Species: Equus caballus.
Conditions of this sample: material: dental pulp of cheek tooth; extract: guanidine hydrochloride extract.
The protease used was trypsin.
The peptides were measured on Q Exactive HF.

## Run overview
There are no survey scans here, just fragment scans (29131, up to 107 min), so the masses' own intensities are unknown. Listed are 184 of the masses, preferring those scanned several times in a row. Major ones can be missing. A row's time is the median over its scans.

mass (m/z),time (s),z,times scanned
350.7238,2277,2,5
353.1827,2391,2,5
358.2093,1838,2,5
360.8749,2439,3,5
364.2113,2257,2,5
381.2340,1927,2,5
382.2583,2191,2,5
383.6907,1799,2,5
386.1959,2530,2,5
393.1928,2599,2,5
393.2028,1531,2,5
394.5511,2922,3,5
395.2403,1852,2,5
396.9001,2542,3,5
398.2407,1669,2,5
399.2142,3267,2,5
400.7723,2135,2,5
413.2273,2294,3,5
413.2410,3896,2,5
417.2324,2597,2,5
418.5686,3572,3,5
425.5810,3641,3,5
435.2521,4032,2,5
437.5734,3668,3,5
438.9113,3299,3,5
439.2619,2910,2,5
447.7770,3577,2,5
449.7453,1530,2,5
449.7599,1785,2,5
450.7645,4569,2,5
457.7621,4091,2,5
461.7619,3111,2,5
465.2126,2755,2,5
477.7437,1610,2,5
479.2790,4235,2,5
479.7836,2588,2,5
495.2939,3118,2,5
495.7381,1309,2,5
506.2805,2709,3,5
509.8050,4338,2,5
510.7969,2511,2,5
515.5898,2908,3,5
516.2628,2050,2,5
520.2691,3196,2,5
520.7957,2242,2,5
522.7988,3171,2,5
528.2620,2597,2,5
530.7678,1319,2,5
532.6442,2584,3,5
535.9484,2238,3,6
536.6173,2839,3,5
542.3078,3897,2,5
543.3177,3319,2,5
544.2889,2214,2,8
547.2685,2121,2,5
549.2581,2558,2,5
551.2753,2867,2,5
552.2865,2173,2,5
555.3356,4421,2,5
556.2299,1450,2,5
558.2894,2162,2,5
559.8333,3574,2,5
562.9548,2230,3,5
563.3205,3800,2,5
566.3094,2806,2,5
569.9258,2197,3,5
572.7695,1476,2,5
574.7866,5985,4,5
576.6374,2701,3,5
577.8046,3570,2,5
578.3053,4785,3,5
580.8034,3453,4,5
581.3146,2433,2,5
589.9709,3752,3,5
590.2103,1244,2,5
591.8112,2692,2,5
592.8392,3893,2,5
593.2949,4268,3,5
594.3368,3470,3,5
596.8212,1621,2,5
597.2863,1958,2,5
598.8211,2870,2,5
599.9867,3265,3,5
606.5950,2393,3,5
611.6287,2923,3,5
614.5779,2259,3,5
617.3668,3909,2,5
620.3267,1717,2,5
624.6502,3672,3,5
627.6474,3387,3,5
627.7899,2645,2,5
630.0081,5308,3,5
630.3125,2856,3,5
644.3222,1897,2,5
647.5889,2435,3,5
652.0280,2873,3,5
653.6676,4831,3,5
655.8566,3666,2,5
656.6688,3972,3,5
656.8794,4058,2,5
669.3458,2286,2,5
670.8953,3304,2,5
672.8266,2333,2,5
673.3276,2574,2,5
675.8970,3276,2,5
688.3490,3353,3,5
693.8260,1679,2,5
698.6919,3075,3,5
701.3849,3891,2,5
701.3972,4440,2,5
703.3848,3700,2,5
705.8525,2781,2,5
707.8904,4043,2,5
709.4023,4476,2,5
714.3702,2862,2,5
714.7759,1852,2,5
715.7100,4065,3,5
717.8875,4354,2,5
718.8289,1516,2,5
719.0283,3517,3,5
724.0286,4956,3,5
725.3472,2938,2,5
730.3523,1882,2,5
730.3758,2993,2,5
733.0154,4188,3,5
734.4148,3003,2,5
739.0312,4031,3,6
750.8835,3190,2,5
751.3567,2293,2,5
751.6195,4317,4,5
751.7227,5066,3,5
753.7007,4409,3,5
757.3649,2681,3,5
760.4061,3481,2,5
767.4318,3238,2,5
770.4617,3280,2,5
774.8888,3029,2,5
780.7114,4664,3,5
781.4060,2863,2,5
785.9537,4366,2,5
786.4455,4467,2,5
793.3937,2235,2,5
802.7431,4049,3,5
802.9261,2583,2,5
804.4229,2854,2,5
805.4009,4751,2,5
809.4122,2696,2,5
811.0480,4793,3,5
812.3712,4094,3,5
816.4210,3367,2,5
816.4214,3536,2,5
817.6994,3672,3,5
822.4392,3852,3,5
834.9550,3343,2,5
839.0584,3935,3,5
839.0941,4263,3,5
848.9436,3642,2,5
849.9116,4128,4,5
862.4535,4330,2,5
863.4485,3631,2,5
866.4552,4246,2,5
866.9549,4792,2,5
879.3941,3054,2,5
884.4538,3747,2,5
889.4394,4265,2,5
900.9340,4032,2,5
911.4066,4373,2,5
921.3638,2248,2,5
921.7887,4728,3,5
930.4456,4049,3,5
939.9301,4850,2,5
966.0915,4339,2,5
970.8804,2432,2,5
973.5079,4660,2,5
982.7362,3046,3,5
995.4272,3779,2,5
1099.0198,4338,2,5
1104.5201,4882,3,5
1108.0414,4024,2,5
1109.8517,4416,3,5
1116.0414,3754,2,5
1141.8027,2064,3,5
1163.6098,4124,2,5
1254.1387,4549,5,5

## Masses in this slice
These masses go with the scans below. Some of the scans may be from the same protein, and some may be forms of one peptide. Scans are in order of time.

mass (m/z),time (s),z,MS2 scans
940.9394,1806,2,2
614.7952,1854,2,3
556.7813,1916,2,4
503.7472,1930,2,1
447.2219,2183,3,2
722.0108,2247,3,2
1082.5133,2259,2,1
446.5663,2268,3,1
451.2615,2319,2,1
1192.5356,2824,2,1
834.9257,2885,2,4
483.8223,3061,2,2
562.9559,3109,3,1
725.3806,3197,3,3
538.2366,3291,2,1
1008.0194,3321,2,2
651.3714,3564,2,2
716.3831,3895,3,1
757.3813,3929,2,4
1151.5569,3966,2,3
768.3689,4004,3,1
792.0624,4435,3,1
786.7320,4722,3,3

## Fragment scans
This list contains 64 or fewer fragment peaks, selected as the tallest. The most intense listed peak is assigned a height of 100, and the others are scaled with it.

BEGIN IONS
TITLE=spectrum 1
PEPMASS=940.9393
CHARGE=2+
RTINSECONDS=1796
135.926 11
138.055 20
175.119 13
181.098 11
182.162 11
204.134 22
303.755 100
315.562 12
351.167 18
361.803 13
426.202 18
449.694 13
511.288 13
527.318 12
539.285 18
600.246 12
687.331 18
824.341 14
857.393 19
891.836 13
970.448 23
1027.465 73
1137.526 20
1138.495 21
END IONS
What each peak is: none
Ranked matches: none found

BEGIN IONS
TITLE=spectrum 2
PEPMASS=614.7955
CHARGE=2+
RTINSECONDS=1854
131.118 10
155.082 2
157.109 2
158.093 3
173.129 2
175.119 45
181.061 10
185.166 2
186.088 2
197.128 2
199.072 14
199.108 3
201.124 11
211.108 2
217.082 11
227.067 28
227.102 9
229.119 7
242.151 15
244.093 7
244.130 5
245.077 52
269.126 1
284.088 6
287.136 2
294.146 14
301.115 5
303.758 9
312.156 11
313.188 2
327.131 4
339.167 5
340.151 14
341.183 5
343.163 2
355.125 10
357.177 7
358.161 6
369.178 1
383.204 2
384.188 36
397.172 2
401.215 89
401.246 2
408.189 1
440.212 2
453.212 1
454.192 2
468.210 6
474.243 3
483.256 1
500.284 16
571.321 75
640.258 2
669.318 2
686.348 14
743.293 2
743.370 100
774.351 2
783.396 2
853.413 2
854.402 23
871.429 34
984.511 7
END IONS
What each peak is: 175.119 y1 +R, 401.215 y3 +PE, 500.284 y4 +V, 571.321 y5 +A, 686.348 y6 +D, 743.370 y7 +G, 871.429 y8 +Q, 984.511 y9 +L, 245.077 b2 +ED, 358.161 b3 +L, 157.109 y1-H2O, 158.093 y1-NH3, 287.136 y2-NH3, 383.204 y3-H2O, 384.188 y3-NH3, 483.256 y4-NH3, 669.318 y6-NH3, 853.413 y8-H2O, 854.402 y8-NH3, 227.067 b2-H2O, 340.151 b3-H2O, 468.210 b4-H2O, 640.258 b6-H2O, 217.082 a2, 186.088 int(QG), 197.128 int(VP), 199.108 int(PE-CO), 201.124 int(DL-CO), 227.102 int(PE), 229.119 int(DL), 242.151 int(LQ), 244.093 int(GDA), 301.115 int(QGD), 343.163 int(GDAV), 357.177 int(DLQ)
Ranked matches:
1. EDLQGDAVPER [almost certain]
From: a variant or close relative of Alpha-1-antiproteinase 2 (P38029)

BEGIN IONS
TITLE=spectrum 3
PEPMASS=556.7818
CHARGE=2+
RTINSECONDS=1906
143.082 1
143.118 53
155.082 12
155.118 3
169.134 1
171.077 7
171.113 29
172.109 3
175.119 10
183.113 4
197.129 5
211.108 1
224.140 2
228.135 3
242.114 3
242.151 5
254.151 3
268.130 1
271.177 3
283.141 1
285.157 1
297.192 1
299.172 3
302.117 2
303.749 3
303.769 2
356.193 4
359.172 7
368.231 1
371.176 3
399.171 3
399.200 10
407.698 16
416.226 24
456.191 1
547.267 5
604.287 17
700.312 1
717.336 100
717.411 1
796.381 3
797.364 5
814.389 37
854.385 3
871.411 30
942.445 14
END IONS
What each peak is: 175.119 y1 +R, 416.226 y4 +P[+15.9949]GA, 547.267 y5 +M, 604.287 y6 +G, 717.336 y7 +P[+15.9949], 359.172 y7++, 814.389 y8 +P, 407.698 y8++, 871.411 y9 +G, 942.445 y10 +A, 171.113 b2 +GL, 242.151 b3 +A, 299.172 b4 +G, 399.200 y4-NH3, 700.312 y7-NH3, 797.364 y8-NH3, 854.385 y9-NH3, 224.140 b3-H2O, 143.118 a2, 271.177 a4, 143.082 int(P[+15.9949]G-CO), 155.082 int(GP), 171.077 int(P[+15.9949]G), 183.113 int(PP[+15.9949]-CO), 211.108 int(PP[+15.9949]), 242.114 int(P[+15.9949]GA), 268.130 int(GPP[+15.9949]), 302.117 int(P[+15.9949]GM), 399.171 int(PP[+15.9949]GM)
Ranked matches:
1. GLAGPP[+15.9949]GMP[+15.9949]GAR [more likely than not]
From: Collagen type III alpha 1 chain (COL3A1, A0A9L0T3T3), if the peptide is right

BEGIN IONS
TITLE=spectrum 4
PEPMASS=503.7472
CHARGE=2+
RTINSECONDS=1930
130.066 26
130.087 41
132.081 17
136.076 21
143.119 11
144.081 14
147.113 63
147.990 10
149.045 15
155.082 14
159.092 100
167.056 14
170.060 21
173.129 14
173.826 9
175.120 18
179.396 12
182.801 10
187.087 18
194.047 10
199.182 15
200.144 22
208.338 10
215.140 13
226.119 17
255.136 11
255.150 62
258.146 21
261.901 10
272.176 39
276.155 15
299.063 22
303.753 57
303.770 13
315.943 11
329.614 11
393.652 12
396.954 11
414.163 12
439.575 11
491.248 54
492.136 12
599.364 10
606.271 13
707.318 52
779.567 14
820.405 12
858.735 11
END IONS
What each peak is: 147.113 y1 +K, 276.155 y2 +E, 491.248 y5 +SGA, 606.271 y6 +D, 707.318 y7 +T, 820.405 y8 +L, 130.087 y1-NH3, 258.146 y2-H2O, 272.176 a2, 159.092 imm(W)
Ranked matches:
1. WLTDSGAEK [almost certain]
From: Collagen type III alpha 1 chain (COL3A1, A0A9L0T3T3)

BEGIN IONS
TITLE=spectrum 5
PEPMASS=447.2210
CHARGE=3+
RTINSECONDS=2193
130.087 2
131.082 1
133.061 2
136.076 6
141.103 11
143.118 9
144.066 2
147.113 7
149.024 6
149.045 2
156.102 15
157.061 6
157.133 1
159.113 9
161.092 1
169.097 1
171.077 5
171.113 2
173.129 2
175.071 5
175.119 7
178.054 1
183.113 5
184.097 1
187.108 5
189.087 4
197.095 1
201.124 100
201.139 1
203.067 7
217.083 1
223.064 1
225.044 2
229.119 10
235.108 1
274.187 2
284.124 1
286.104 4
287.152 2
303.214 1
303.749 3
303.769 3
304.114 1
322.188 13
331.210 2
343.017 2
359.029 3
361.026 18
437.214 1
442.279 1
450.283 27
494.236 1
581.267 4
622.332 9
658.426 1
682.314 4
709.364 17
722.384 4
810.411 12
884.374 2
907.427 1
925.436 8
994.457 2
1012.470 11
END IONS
What each peak is: 147.113 y1 +K, 303.214 y2 +R, 450.283 y3 +F, 622.332 y5 +GD, 709.364 y6 +S, 810.411 y7 +T, 925.436 y8 +D, 1012.470 y9 +S, 229.119 b2 +DI, 130.087 y1-NH3, 907.427 y8-H2O, 994.457 y9-H2O, 201.124 a2, 159.113 int(VS-CO), 161.092 int(TS-CO), 169.097 int(VS-H2O), 171.077 int(TS-H2O), 175.071 int(SD-CO), 187.108 int(VS), 189.087 int(TS), 203.067 int(SD), 217.083 int(DT), 286.104 int(SDT-H2O), 304.114 int(SDT)
Ranked matches:
1. DIVSDTSGDFRK [almost certain]
From: Annexin (ANXA2, A0A9L0RJG1)

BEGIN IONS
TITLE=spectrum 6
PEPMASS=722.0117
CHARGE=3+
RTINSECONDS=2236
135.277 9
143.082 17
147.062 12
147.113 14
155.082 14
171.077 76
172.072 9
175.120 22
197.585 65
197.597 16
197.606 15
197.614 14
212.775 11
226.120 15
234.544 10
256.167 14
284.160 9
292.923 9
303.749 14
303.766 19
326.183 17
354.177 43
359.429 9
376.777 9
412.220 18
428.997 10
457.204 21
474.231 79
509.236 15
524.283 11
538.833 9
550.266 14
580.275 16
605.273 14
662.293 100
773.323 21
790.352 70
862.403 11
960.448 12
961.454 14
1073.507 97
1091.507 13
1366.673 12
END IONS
What each peak is: 175.120 y1 +R, 474.231 y4 +P[+15.9949]GE, 605.273 y5 +M, 662.293 y6 +G, 790.352 y7 +Q, 960.448 y9 +GL, 1073.507 y10 +P[+15.9949], 155.082 b2 +GP, 226.120 b3 +A, 354.177 b5 +GA, 862.403 b11, 1091.507 b14 +AGT, 457.204 y4-NH3, 773.323 y7-NH3, 326.183 a5, 143.082 int(AA), 171.077 int(P[+15.9949]G), 284.160 int(P[+15.9949]GL), 412.220 int(P[+15.9949]GLQ), 509.236 int(P[+15.9949]GPP[+15.9949]GA), 961.454 y9 isotope
Ranked matches:
1. GPAGAP[+15.9949]GPP[+15.9949]GAAGTP[+15.9949]GLQGMP[+15.9949]GER [less likely]
From: Collagen type III alpha 1 chain (COL3A1, A0A9L0T3T3), if the peptide is right

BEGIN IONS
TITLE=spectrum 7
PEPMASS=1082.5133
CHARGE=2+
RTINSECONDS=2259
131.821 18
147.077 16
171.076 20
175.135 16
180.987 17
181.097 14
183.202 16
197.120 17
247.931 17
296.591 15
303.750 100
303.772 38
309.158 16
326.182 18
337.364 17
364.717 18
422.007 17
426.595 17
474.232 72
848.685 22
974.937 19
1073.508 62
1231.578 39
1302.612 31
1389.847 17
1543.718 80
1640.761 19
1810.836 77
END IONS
What each peak is: 474.232 y4, 1073.508 y10, 1231.578 y12 +GT, 1302.612 y13 +A, 1543.718 y16 +P[+15.9949]GA, 1640.761 y17 +P, 1810.836 y19 +P[+15.9949]G, 171.076 int(P[+15.9949]G)
Ranked matches:
1. GPAGAP[+15.9949]GPP[+15.9949]GAAGTP[+15.9949]GLQGMP[+15.9949]GER [less likely]
From: Collagen type III alpha 1 chain (COL3A1, A0A9L0T3T3), if the peptide is right

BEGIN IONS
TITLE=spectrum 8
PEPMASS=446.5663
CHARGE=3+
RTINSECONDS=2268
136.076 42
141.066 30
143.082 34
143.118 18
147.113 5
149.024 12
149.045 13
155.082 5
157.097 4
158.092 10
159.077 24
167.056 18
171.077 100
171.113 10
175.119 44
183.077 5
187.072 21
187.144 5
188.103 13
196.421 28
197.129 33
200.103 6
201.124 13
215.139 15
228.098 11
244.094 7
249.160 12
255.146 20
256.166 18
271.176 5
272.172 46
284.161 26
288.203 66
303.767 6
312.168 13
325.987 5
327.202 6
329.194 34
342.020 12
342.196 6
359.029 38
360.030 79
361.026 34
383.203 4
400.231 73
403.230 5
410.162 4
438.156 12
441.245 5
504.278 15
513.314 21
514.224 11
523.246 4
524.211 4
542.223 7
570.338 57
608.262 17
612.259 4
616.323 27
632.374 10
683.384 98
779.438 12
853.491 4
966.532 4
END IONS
What each peak is: 175.119 y1 +R, 272.172 y2 +P, 329.194 y3 +G, 400.231 y4 +A, 513.314 y5 +I, 570.338 y6 +G, 683.384 y7 +P[+15.9949], 342.196 y7++, 853.491 y9 +GL, 966.532 y10 +P[+15.9949], 187.072 b2 +GE, 244.094 b3 +G, 542.223 b7, 158.092 y1-NH3, 255.146 y2-NH3, 312.168 y3-NH3, 383.203 y4-NH3, 779.438 y8-NH3, 524.211 b7-H2O, 159.077 a2, 514.224 a7, 284.161 int(P[+15.9949]GL)
Ranked matches:
1. GEGGAP[+15.9949]GLP[+15.9949]GIAGPR [highly likely]
From: Collagen type III alpha 1 chain (COL3A1, A0A9L0T3T3)

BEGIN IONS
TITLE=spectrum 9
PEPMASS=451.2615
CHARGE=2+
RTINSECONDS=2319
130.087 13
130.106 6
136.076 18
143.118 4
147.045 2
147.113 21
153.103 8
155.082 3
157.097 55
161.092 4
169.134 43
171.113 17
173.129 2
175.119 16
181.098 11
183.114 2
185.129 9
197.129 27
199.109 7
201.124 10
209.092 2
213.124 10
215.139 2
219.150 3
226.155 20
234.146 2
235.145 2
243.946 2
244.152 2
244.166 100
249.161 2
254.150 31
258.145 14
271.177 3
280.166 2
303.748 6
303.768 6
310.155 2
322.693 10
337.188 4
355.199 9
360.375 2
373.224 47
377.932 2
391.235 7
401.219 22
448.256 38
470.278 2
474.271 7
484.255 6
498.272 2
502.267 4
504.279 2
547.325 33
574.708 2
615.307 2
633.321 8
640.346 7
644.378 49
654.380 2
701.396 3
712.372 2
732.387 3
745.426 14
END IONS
What each peak is: 147.113 y1 +K, 244.166 y2 +P, 391.235 y3 +F, 448.256 y4 +G, 547.325 y5 +V, 644.378 y6 +P, 322.693 y6++, 745.426 y7 +T, 157.097 b2 +GV, 258.145 b3 +T, 355.199 b4 +P, 130.087 y1-NH3, 226.155 y2-H2O, 373.224 y3-H2O, 337.188 b4-H2O, 640.346 b7-H2O, 169.134 int(PV-CO), 171.113 int(TP-CO), 173.129 int(VT-CO), 181.098 int(TP-H2O), 183.114 int(VT-H2O), 197.129 int(PV), 199.109 int(TP), 201.124 int(VT), 254.150 int(PVG), 401.219 int(PVGF), 498.272 int(PVGFP)
Ranked matches:
1. GVTPVGFPK [almost certain]
From: Palladin (PALLD, A0A3Q2HKA8)

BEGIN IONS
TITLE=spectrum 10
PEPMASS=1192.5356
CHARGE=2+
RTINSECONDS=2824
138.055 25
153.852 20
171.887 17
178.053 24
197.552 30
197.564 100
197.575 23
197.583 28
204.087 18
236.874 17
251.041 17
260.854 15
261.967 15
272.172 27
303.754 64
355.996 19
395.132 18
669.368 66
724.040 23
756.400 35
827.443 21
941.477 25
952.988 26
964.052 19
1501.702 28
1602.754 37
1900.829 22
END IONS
What each peak is: 272.172 y2 +PR, 669.368 y6, 756.400 y7 +S, 827.443 y8 +A, 941.477 y9 +N, 1501.702 y14, 1602.754 y15 +T
Ranked matches:
1. VFC[+57.0215]NMETGETC[+57.0215]INASPSNVPR via the M+1 peak [highly likely]
From: Collagen type III alpha 1 chain (COL3A1, A0A9L0T3T3)

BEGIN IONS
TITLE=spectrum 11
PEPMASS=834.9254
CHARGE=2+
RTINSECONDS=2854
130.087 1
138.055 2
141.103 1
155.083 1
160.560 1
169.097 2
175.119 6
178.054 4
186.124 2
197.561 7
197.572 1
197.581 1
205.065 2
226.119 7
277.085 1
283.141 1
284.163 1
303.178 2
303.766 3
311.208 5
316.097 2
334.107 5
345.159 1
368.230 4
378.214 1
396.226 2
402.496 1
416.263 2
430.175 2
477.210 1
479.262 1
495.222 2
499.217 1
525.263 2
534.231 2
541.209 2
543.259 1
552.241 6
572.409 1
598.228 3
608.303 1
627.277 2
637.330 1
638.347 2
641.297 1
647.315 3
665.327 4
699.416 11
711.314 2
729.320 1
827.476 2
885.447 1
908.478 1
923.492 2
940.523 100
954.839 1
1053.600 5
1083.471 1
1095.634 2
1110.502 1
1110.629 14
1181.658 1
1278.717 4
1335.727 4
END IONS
What each peak is: 175.119 y1 +R, 303.178 y3 +GA, 416.263 y4 +I, 699.416 y7 +P[+15.9949]GL, 827.476 y9 +GA, 940.523 y10 +P[+15.9949], 1053.600 y11 +I, 1110.629 y12 +G, 1181.658 y13 +A, 1278.717 y14 +P, 334.107 b3 +GEM[+15.9949], 729.320 b8, 1083.471 b12, 923.492 y10-NH3, 316.097 b3-H2O, 495.222 b6-CH4SO, 541.209 b6-H2O, 552.241 b7-CH4SO, 598.228 b7-H2O, 665.327 b8-CH4SO, 711.314 b8-H2O, 141.103 int(PA-CO), 155.083 int(GP), 169.097 int(PA), 205.065 int(M[+15.9949]G), 226.119 int(GPA), 277.085 int(EM[+15.9949]), 283.141 int(GPAG), 284.163 int(GIP[+15.9949])
Ranked matches:
1. GEM[+15.9949]GPAGIP[+15.9949]GAP[+15.9949]GLIGAR [highly likely]
From: Collagen type III alpha 1 chain (COL3A1, A0A9L0T3T3)

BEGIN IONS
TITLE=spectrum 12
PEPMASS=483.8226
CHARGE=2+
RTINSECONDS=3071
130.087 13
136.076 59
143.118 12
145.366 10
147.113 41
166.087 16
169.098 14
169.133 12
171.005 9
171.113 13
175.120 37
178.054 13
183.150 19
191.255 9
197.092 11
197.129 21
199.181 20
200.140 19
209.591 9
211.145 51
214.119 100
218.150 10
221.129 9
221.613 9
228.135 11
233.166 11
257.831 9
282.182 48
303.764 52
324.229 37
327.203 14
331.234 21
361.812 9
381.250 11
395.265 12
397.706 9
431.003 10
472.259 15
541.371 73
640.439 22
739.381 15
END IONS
What each peak is: 147.113 y1 +K, 218.150 y2 +A, 331.234 y3 +I, 541.371 y5 +PL, 640.439 y6 +V, 214.119 b2 +VN, 327.203 b3 +I, 130.087 y1-NH3, 200.140 y2-H2O, 197.092 b2-NH3, 324.229 int(PLI), 395.265 int(PLIA)
Ranked matches:
1. VNIVPLIAK [highly likely]
2. VNIVPILAK [less likely]
These differ only by I and L, which have the same mass.
From: Septin 5 (SEPTIN5, A0A9L0SGH6)

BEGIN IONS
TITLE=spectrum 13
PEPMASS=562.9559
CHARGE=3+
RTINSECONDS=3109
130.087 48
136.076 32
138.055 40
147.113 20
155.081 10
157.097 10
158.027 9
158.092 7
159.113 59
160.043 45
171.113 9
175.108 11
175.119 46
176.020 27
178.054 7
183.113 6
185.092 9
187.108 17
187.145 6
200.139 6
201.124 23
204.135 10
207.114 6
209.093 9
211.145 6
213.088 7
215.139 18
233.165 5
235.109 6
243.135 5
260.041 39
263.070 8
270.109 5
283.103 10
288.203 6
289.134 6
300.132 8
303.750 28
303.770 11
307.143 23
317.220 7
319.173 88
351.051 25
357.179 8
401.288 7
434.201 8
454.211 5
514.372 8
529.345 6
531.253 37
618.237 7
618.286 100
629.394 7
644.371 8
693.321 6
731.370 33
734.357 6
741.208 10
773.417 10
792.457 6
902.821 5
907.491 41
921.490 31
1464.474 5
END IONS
What each peak is: 175.119 y1 +R, 319.173 y3 +GS, 434.201 y4 +D, 531.253 y5 +P, 618.286 y6 +S, 731.370 y7 +I, 187.108 b2 +SV, 158.092 y1-NH3, 209.093 y4-NH3++, 159.113 a2, 270.109 int(PDG), 300.132 int(NGQ), 357.179 int(IEN)
Ranked matches:
1. SVNGQIENLISPDGSR via the M+1 peak [highly likely]
From: Collagen type III alpha 1 chain (COL3A1, A0A9L0T3T3)

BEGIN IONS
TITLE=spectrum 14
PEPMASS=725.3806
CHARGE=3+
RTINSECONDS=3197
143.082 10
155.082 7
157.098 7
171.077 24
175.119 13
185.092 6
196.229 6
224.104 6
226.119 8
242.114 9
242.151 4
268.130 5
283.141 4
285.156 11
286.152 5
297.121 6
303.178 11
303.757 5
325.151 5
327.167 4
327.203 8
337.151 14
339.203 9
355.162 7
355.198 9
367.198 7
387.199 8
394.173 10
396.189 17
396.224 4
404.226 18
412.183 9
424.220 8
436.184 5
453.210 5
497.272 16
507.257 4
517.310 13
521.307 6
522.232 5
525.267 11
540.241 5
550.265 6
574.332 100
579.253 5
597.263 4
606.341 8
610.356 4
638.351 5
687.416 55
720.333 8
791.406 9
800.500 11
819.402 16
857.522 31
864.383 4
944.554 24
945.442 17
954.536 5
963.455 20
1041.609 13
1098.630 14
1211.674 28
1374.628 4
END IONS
What each peak is: 175.119 y1 +R, 303.178 y3 +GA, 404.226 y4 +T, 517.310 y5 +I, 574.332 y6 +G, 687.416 y7 +I, 800.500 y8 +L, 857.522 y9 +G, 944.554 y10 +S, 1041.609 y11 +P, 521.307 y11++, 1098.630 y12 +G, 1211.674 y13 +P[+15.9949], 606.341 y13++, 412.183 b5, 540.241 b6 +Q, 597.263 b7 +G, 864.383 b10 +PP[+15.9949]G, 963.455 b11 +V, 1374.628 b16, 286.152 y3-NH3, 387.199 y4-NH3, 297.121 b4-H2O, 394.173 b5-H2O, 522.232 b6-H2O, 579.253 b7-H2O, 945.442 b11-H2O, 143.082 int(P[+15.9949]G-CO), 155.082 int(GP), 157.098 int(GV), 171.077 int(P[+15.9949]G), 185.092 int(PS), 224.104 int(GPS-H2O), 226.119 int(PQ), 242.114 int(GPS), 268.130 int(P[+15.9949]GP), 283.141 int(GPQ), 325.151 int(GPP[+15.9949]G), 327.167 int(GVP[+15.9949]G), 355.162 int(SP[+15.9949]GP), 355.198 int(PSGL), 367.198 int(PP[+15.9949]GV), 396.189 int(P[+15.9949]GPQ), 453.210 int(P[+15.9949]GPQG), 525.267 int(P[+15.9949]GPSGL), 550.265 int(P[+15.9949]GPQGP)
Ranked matches:
1. GSP[+15.9949]GPQGPP[+15.9949]GVP[+15.9949]GPSGLIGITGAR [about even]
2. GSPGP[+15.9949]QGPP[+15.9949]GVP[+15.9949]GPSGLIGITGAR [less likely]
Same sequence; the site is what is uncertain.
From: Collagen type III alpha 1 chain (COL3A1, A0A9L0T3T3), if the peptide is right

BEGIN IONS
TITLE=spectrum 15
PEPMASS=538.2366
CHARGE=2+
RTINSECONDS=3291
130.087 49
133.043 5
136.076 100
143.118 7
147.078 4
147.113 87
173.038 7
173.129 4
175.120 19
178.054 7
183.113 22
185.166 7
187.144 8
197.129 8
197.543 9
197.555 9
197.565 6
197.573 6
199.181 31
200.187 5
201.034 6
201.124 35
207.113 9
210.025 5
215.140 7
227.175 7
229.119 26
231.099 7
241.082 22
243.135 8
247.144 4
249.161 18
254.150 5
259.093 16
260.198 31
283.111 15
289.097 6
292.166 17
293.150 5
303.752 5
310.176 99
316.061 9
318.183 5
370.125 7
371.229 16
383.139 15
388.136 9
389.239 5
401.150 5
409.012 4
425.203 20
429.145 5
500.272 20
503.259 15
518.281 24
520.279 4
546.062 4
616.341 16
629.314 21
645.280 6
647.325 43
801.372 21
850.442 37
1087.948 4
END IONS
What each peak is: 147.113 y1 +K, 260.198 y2 +L, 389.239 y3 +E, 518.281 y4 +E, 647.325 y5 +E, 201.034 b2 +C[+39.9949]G, 316.061 b3 +D, 429.145 b4 +L, 130.087 y1-NH3, 371.229 y3-H2O, 500.272 y4-H2O, 629.314 y5-H2O, 173.038 a2, 401.150 a4, 370.125 int(EEE-H2O), 388.136 int(EEE)
Ranked matches:
1. C[+39.9949]GDLEEELK [more likely than not]
From: Tropomyosin alpha-4 chain (TPM4, P02561), if the peptide is right

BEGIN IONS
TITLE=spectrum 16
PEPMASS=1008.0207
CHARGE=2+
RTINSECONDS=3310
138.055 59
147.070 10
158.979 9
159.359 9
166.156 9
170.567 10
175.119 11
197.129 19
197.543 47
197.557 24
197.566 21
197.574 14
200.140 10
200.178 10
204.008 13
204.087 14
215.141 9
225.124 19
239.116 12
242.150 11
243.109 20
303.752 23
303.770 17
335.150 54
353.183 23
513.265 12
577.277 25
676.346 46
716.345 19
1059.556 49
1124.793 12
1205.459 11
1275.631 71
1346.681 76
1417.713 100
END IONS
What each peak is: 175.119 y1 +R, 335.150 y2 +C[+57.0215], 577.277 y4 +LE, 676.346 y5 +V, 1059.556 y9, 1275.631 y11 +SE, 1346.681 y12 +A, 1417.713 y13 +A, 225.124 b2-H2O, 353.183 b3-H2O, 215.141 a2, 242.150 int(LQ), 243.109 int(QN)
Ranked matches:
1. ELQNIAASEGQVVVLEC[+57.0215]R [highly likely]
From: Palladin (PALLD, A0A3Q2HKA8)

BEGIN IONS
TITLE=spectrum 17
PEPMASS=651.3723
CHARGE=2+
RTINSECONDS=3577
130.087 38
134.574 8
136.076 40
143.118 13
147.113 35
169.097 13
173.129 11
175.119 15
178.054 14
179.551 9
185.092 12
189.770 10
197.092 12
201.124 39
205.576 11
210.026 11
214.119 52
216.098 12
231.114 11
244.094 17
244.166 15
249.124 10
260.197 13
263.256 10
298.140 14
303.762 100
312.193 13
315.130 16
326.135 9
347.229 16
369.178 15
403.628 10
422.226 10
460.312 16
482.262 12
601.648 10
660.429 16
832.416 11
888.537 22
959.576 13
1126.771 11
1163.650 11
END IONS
What each peak is: 147.113 y1 +K, 260.197 y2 +L, 347.229 y3 +S, 460.312 y4 +L, 660.429 y6 +SL, 888.537 y8 +VE, 959.576 y9 +A, 214.119 b2 +VN, 130.087 y1-NH3, 197.092 b2-NH3, 326.135 b3-NH3, 315.130 int(NEA)
Ranked matches:
1. VNEAVESLLSLK [almost certain]
From: Bifunctional glutamate/proline--tRNA ligase (EPRS1, A0A3Q2LSB2)

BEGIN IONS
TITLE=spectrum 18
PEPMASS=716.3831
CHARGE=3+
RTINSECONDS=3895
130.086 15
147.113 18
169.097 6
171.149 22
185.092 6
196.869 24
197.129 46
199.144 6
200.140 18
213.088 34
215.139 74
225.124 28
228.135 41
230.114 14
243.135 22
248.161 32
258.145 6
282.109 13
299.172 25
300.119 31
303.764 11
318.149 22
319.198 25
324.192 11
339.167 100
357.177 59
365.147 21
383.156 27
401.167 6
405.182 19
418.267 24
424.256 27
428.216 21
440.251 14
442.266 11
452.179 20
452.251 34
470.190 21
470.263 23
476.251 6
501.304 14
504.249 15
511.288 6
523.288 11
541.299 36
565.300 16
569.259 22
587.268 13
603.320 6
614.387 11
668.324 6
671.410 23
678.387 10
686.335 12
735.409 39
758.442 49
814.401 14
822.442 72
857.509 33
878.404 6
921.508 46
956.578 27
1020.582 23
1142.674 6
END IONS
What each peak is: 147.113 y1 +K, 248.161 y2 +T, 319.198 y3 +A, 418.267 y4 +V, 565.300 y5 +M[+15.9949], 678.387 y6 +L, 735.409 y7 +G, 822.442 y8 +S, 921.508 y9 +V, 1020.582 y10 +V, 243.135 b2 +EI, 357.177 b3 +N, 470.263 b4 +L, 541.299 b5 +A, 130.086 y1-NH3, 501.304 y5-CH4SO, 614.387 y6-CH4SO, 671.410 y7-CH4SO, 758.442 y8-CH4SO, 857.509 y9-CH4SO, 956.578 y10-CH4SO, 1142.674 y12-CH4SO, 225.124 b2-H2O, 339.167 b3-H2O, 452.251 b4-H2O, 523.288 b5-H2O, 215.139 a2, 442.266 a4, 169.097 int(AP), 171.149 int(VV-CO), 185.092 int(PD-CO), 199.144 int(VV), 200.140 int(IN-CO), 213.088 int(PD), 228.135 int(IN), 258.145 int(SGL), 282.109 int(PDS-H2O), 299.172 int(NLA), 300.119 int(PDS), 318.149 int(GLM[+15.9949]), 401.167 int(PDST), 405.182 int(SGLM[+15.9949]), 587.268 int(PDSTSV)
Ranked matches:
1. EINLAPDSTSVVVSGLM[+15.9949]VATK [almost certain]
From: Fibronectin (FN1, Q28377)

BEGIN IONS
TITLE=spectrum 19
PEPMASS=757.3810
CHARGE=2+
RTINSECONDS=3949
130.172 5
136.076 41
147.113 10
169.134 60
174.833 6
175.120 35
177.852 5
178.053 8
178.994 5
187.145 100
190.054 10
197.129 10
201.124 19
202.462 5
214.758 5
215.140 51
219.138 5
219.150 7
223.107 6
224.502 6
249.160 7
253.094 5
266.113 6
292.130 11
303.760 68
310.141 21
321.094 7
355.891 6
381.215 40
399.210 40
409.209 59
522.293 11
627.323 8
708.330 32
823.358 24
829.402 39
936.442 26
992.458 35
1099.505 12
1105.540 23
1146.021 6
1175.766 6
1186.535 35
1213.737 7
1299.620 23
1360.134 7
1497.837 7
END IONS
What each peak is: 175.120 y1 +R, 708.330 y5, 823.358 y6 +D, 936.442 y7 +I, 1099.505 y8 +Y, 1186.535 y9 +S, 1299.620 y10 +I, 215.140 b2 +TI, 197.129 b2-H2O, 187.145 a2, 201.124 int(IS), 136.076 imm(Y)
Ranked matches:
1. TIISYIDEQFER [highly likely]
From: Septin (SEPTIN2, A0A9L0R6Y1)

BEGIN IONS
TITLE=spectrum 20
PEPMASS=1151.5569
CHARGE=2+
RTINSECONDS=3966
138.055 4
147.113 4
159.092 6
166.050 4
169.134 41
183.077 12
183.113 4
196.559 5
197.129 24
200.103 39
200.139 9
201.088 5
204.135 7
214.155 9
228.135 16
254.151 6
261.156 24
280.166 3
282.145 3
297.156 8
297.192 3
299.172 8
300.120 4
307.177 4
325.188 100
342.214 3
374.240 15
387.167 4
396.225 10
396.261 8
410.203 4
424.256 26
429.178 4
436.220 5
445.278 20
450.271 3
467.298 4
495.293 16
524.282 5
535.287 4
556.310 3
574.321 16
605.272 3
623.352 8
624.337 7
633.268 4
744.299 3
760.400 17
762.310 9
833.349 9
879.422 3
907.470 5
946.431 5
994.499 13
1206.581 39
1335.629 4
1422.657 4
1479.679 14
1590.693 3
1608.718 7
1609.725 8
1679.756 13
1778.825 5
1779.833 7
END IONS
What each peak is: 147.113 y1 +K, 204.135 y2 +G, 261.156 y3 +G, 374.240 y4 +L, 445.278 y5 +A, 574.321 y6 +E, 760.400 y7 +W, 907.470 y8 +F, 994.499 y9 +S, 1206.581 y11 +PD, 1335.629 y12 +E, 1422.657 y13 +S, 1479.679 y14 +G, 1608.718 y15 +E, 1679.756 y16 +A, 1778.825 y17 +V, 200.103 b2 +AQ, 297.156 b3 +P, 396.225 b4 +V, 524.282 b5 +Q, 623.352 b6 +V, 556.310 y6-H2O, 183.077 b2-NH3, 169.134 int(PV-CO), 197.129 int(PV), 200.139 int(VQ-CO), 201.088 int(AE), 228.135 int(VQ), 299.172 int(QVA), 300.120 int(PDS), 325.188 int(QPV), 387.167 int(WEA), 424.256 int(PVQV), 495.293 int(PVQVA), 624.337 int(PVQVAE), 633.268 int(PDSFW), 762.310 int(PDSFWE), 159.092 imm(W), 1609.725 y15 isotope, 1779.833 y17 isotope
Ranked matches:
1. AQPVQVAEGSEPDSFWEALGGK [almost certain]
From: Gelsolin (GSN, Q28372)

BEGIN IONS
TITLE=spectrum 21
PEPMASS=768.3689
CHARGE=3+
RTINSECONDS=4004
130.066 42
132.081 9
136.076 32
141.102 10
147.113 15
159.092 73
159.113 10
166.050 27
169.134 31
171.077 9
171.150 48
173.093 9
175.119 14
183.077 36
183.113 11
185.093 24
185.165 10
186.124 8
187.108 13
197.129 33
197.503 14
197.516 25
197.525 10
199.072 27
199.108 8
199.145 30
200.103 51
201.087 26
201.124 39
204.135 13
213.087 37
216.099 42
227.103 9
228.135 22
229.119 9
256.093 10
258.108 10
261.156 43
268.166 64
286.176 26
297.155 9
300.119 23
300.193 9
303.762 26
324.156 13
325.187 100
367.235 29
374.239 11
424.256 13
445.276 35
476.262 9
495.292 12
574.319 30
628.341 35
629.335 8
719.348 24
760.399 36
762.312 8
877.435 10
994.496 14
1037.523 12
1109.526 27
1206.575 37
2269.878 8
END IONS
Relative to scan 20, this peptide measures about 0.99 Da heavier. The peaks in common include that scan's y2, y3, y4, y5, y6, y7, y9 and y11.
What each peak is: 147.113 y1 +K, 204.135 y2 +G, 261.156 y3 +G, 374.239 y4 +L, 445.276 y5 +A, 574.319 y6 +E, 760.399 y7 +W, 994.496 y9 +SF, 1109.526 y10 +D, 1206.575 y11 +P, 200.103 b2 +AQ, 297.155 b3 +P, 186.124 y2-H2O, 187.108 y2-NH3, 183.077 b2-NH3, 228.135 int(LGG), 258.108 int(AEG), 300.119 int(PDS), 325.187 int(QPV), 762.312 int(PDSFWE), 159.092 imm(W)
Ranked matches:
1. AQPVQ[+0.9840]VAEGSEPDSFWEALGGK [more likely than not]
2. AQPVQVAEGSEPDSFWEALGGK via the M+1 peak [less likely]
From: Gelsolin (GSN, Q28372)

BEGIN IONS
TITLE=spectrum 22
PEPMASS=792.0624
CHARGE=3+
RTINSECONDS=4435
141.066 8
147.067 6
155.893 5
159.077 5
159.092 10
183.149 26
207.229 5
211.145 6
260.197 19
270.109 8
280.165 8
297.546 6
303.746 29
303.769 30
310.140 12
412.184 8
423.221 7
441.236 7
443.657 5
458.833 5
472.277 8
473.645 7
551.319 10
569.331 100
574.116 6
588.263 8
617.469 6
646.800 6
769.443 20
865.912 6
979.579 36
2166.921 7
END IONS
What each peak is: 260.197 y2 +LK, 472.277 y4 +PD, 569.331 y5 +P, 769.443 y7 +SL, 979.579 y9 +PI, 159.077 b2 +GT, 588.263 b7, 551.319 y5-H2O, 141.066 b2-H2O, 270.109 b3-H2O, 412.184 b5-H2O, 183.149 int(PI-CO), 211.145 int(PI), 310.140 int(PPD), 159.092 imm(W)
Ranked matches:
1. GTEAAGTTMWEIM[+15.9949]PISLPPDLK [about even]
2. GTEAAGTTM[+15.9949]WEIMPISLPPDLK [about even]
Same sequence; the site is what is uncertain.
From: Alpha-1-antiproteinase 2 (P38029)

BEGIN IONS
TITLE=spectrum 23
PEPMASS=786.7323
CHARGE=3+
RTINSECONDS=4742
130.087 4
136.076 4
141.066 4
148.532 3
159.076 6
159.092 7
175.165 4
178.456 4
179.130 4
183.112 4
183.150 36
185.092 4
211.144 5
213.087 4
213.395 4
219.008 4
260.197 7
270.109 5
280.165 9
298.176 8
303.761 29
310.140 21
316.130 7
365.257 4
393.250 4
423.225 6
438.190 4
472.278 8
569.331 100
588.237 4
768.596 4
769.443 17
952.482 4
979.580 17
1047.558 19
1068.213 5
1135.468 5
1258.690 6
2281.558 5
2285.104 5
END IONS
What each peak is: 260.197 y2 +LK, 472.278 y4 +PD, 569.331 y5 +P, 769.443 y7 +SL, 979.580 y9 +PI, 159.076 b2 +GT, 1135.468 b11, 130.087 y1-NH3, 141.066 b2-H2O, 270.109 b3-H2O, 183.150 int(PI-CO), 185.092 int(PD-CO), 211.144 int(PI), 213.087 int(PD), 280.165 int(PIS-H2O), 298.176 int(PIS), 310.140 int(PPD), 316.130 int(WE), 423.225 int(LPPD), 159.092 imm(W)
Ranked matches:
1. GTEAAGTTMWEIMPISLPPDLK [highly likely]
From: Alpha-1-antiproteinase 2 (P38029)

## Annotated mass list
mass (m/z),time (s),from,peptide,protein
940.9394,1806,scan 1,unknown,-
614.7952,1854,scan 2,EDLQGDAVPER,a variant or close relative of Alpha-1-antiproteinase 2 (P38029)
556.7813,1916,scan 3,GLAGPP[+15.9949]GMP[+15.9949]GAR (uncertain),"COL3A1, if the peptide is right"
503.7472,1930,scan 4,WLTDSGAEK,COL3A1
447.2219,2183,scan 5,DIVSDTSGDFRK,ANXA2
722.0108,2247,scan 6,GPAGAP[+15.9949]GPP[+15.9949]GAAGTP[+15.9949]GLQGMP[+15.9949]GER (only a guess),"COL3A1, if the peptide is right"
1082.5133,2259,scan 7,GPAGAP[+15.9949]GPP[+15.9949]GAAGTP[+15.9949]GLQGMP[+15.9949]GER (only a guess),"COL3A1, if the peptide is right"
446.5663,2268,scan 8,GEGGAP[+15.9949]GLP[+15.9949]GIAGPR,COL3A1
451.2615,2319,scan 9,GVTPVGFPK,PALLD
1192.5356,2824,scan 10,VFC[+57.0215]NMETGETC[+57.0215]INASPSNVPR via the M+1 peak,COL3A1
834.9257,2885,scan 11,GEM[+15.9949]GPAGIP[+15.9949]GAP[+15.9949]GLIGAR,COL3A1
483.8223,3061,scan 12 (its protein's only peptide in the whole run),VNIVPLIAK,SEPTIN5 (rests on one peptide)
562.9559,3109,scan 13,SVNGQIENLISPDGSR via the M+1 peak,COL3A1
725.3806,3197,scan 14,GSP[+15.9949]GPQGPP[+15.9949]GVP[+15.9949]GPSGLIGITGAR (uncertain),"COL3A1, if the peptide is right"
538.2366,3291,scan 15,C[+39.9949]GDLEEELK (uncertain),"TPM4, if the peptide is right"
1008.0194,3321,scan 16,ELQNIAASEGQVVVLEC[+57.0215]R,PALLD
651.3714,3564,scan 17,VNEAVESLLSLK,EPRS1
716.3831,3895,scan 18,EINLAPDSTSVVVSGLM[+15.9949]VATK,FN1
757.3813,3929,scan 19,TIISYIDEQFER,SEPTIN2
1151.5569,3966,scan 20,AQPVQVAEGSEPDSFWEALGGK,GSN
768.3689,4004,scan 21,AQPVQ[+0.9840]VAEGSEPDSFWEALGGK (modification uncertain),GSN
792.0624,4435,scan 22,GTEAAGTTMWEIM[+15.9949]PISLPPDLK (site uncertain),Alpha-1-antiproteinase 2 (P38029)
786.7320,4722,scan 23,GTEAAGTTMWEIMPISLPPDLK,Alpha-1-antiproteinase 2 (P38029)

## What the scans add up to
- Scans 2, 22 and 23: 2 peptides of Alpha-1-antiproteinase 2 (P38029) or of its close relatives.
- Scans 4, 8, 10, 11 and 13: 5 peptides of Collagen type III alpha 1 chain (COL3A1, A0A9L0T3T3). These scans cover residues 393-410, 777-791, 1237-1252, 1289-1309 and 1312-1320 of its 1463 residues. Scans 3, 6, 7 and 14 may belong here too.
- Scans 9 and 16: 2 peptides of Palladin (PALLD, A0A3Q2HKA8). These scans cover residues 507-524 and 924-932 of its 1449 residues.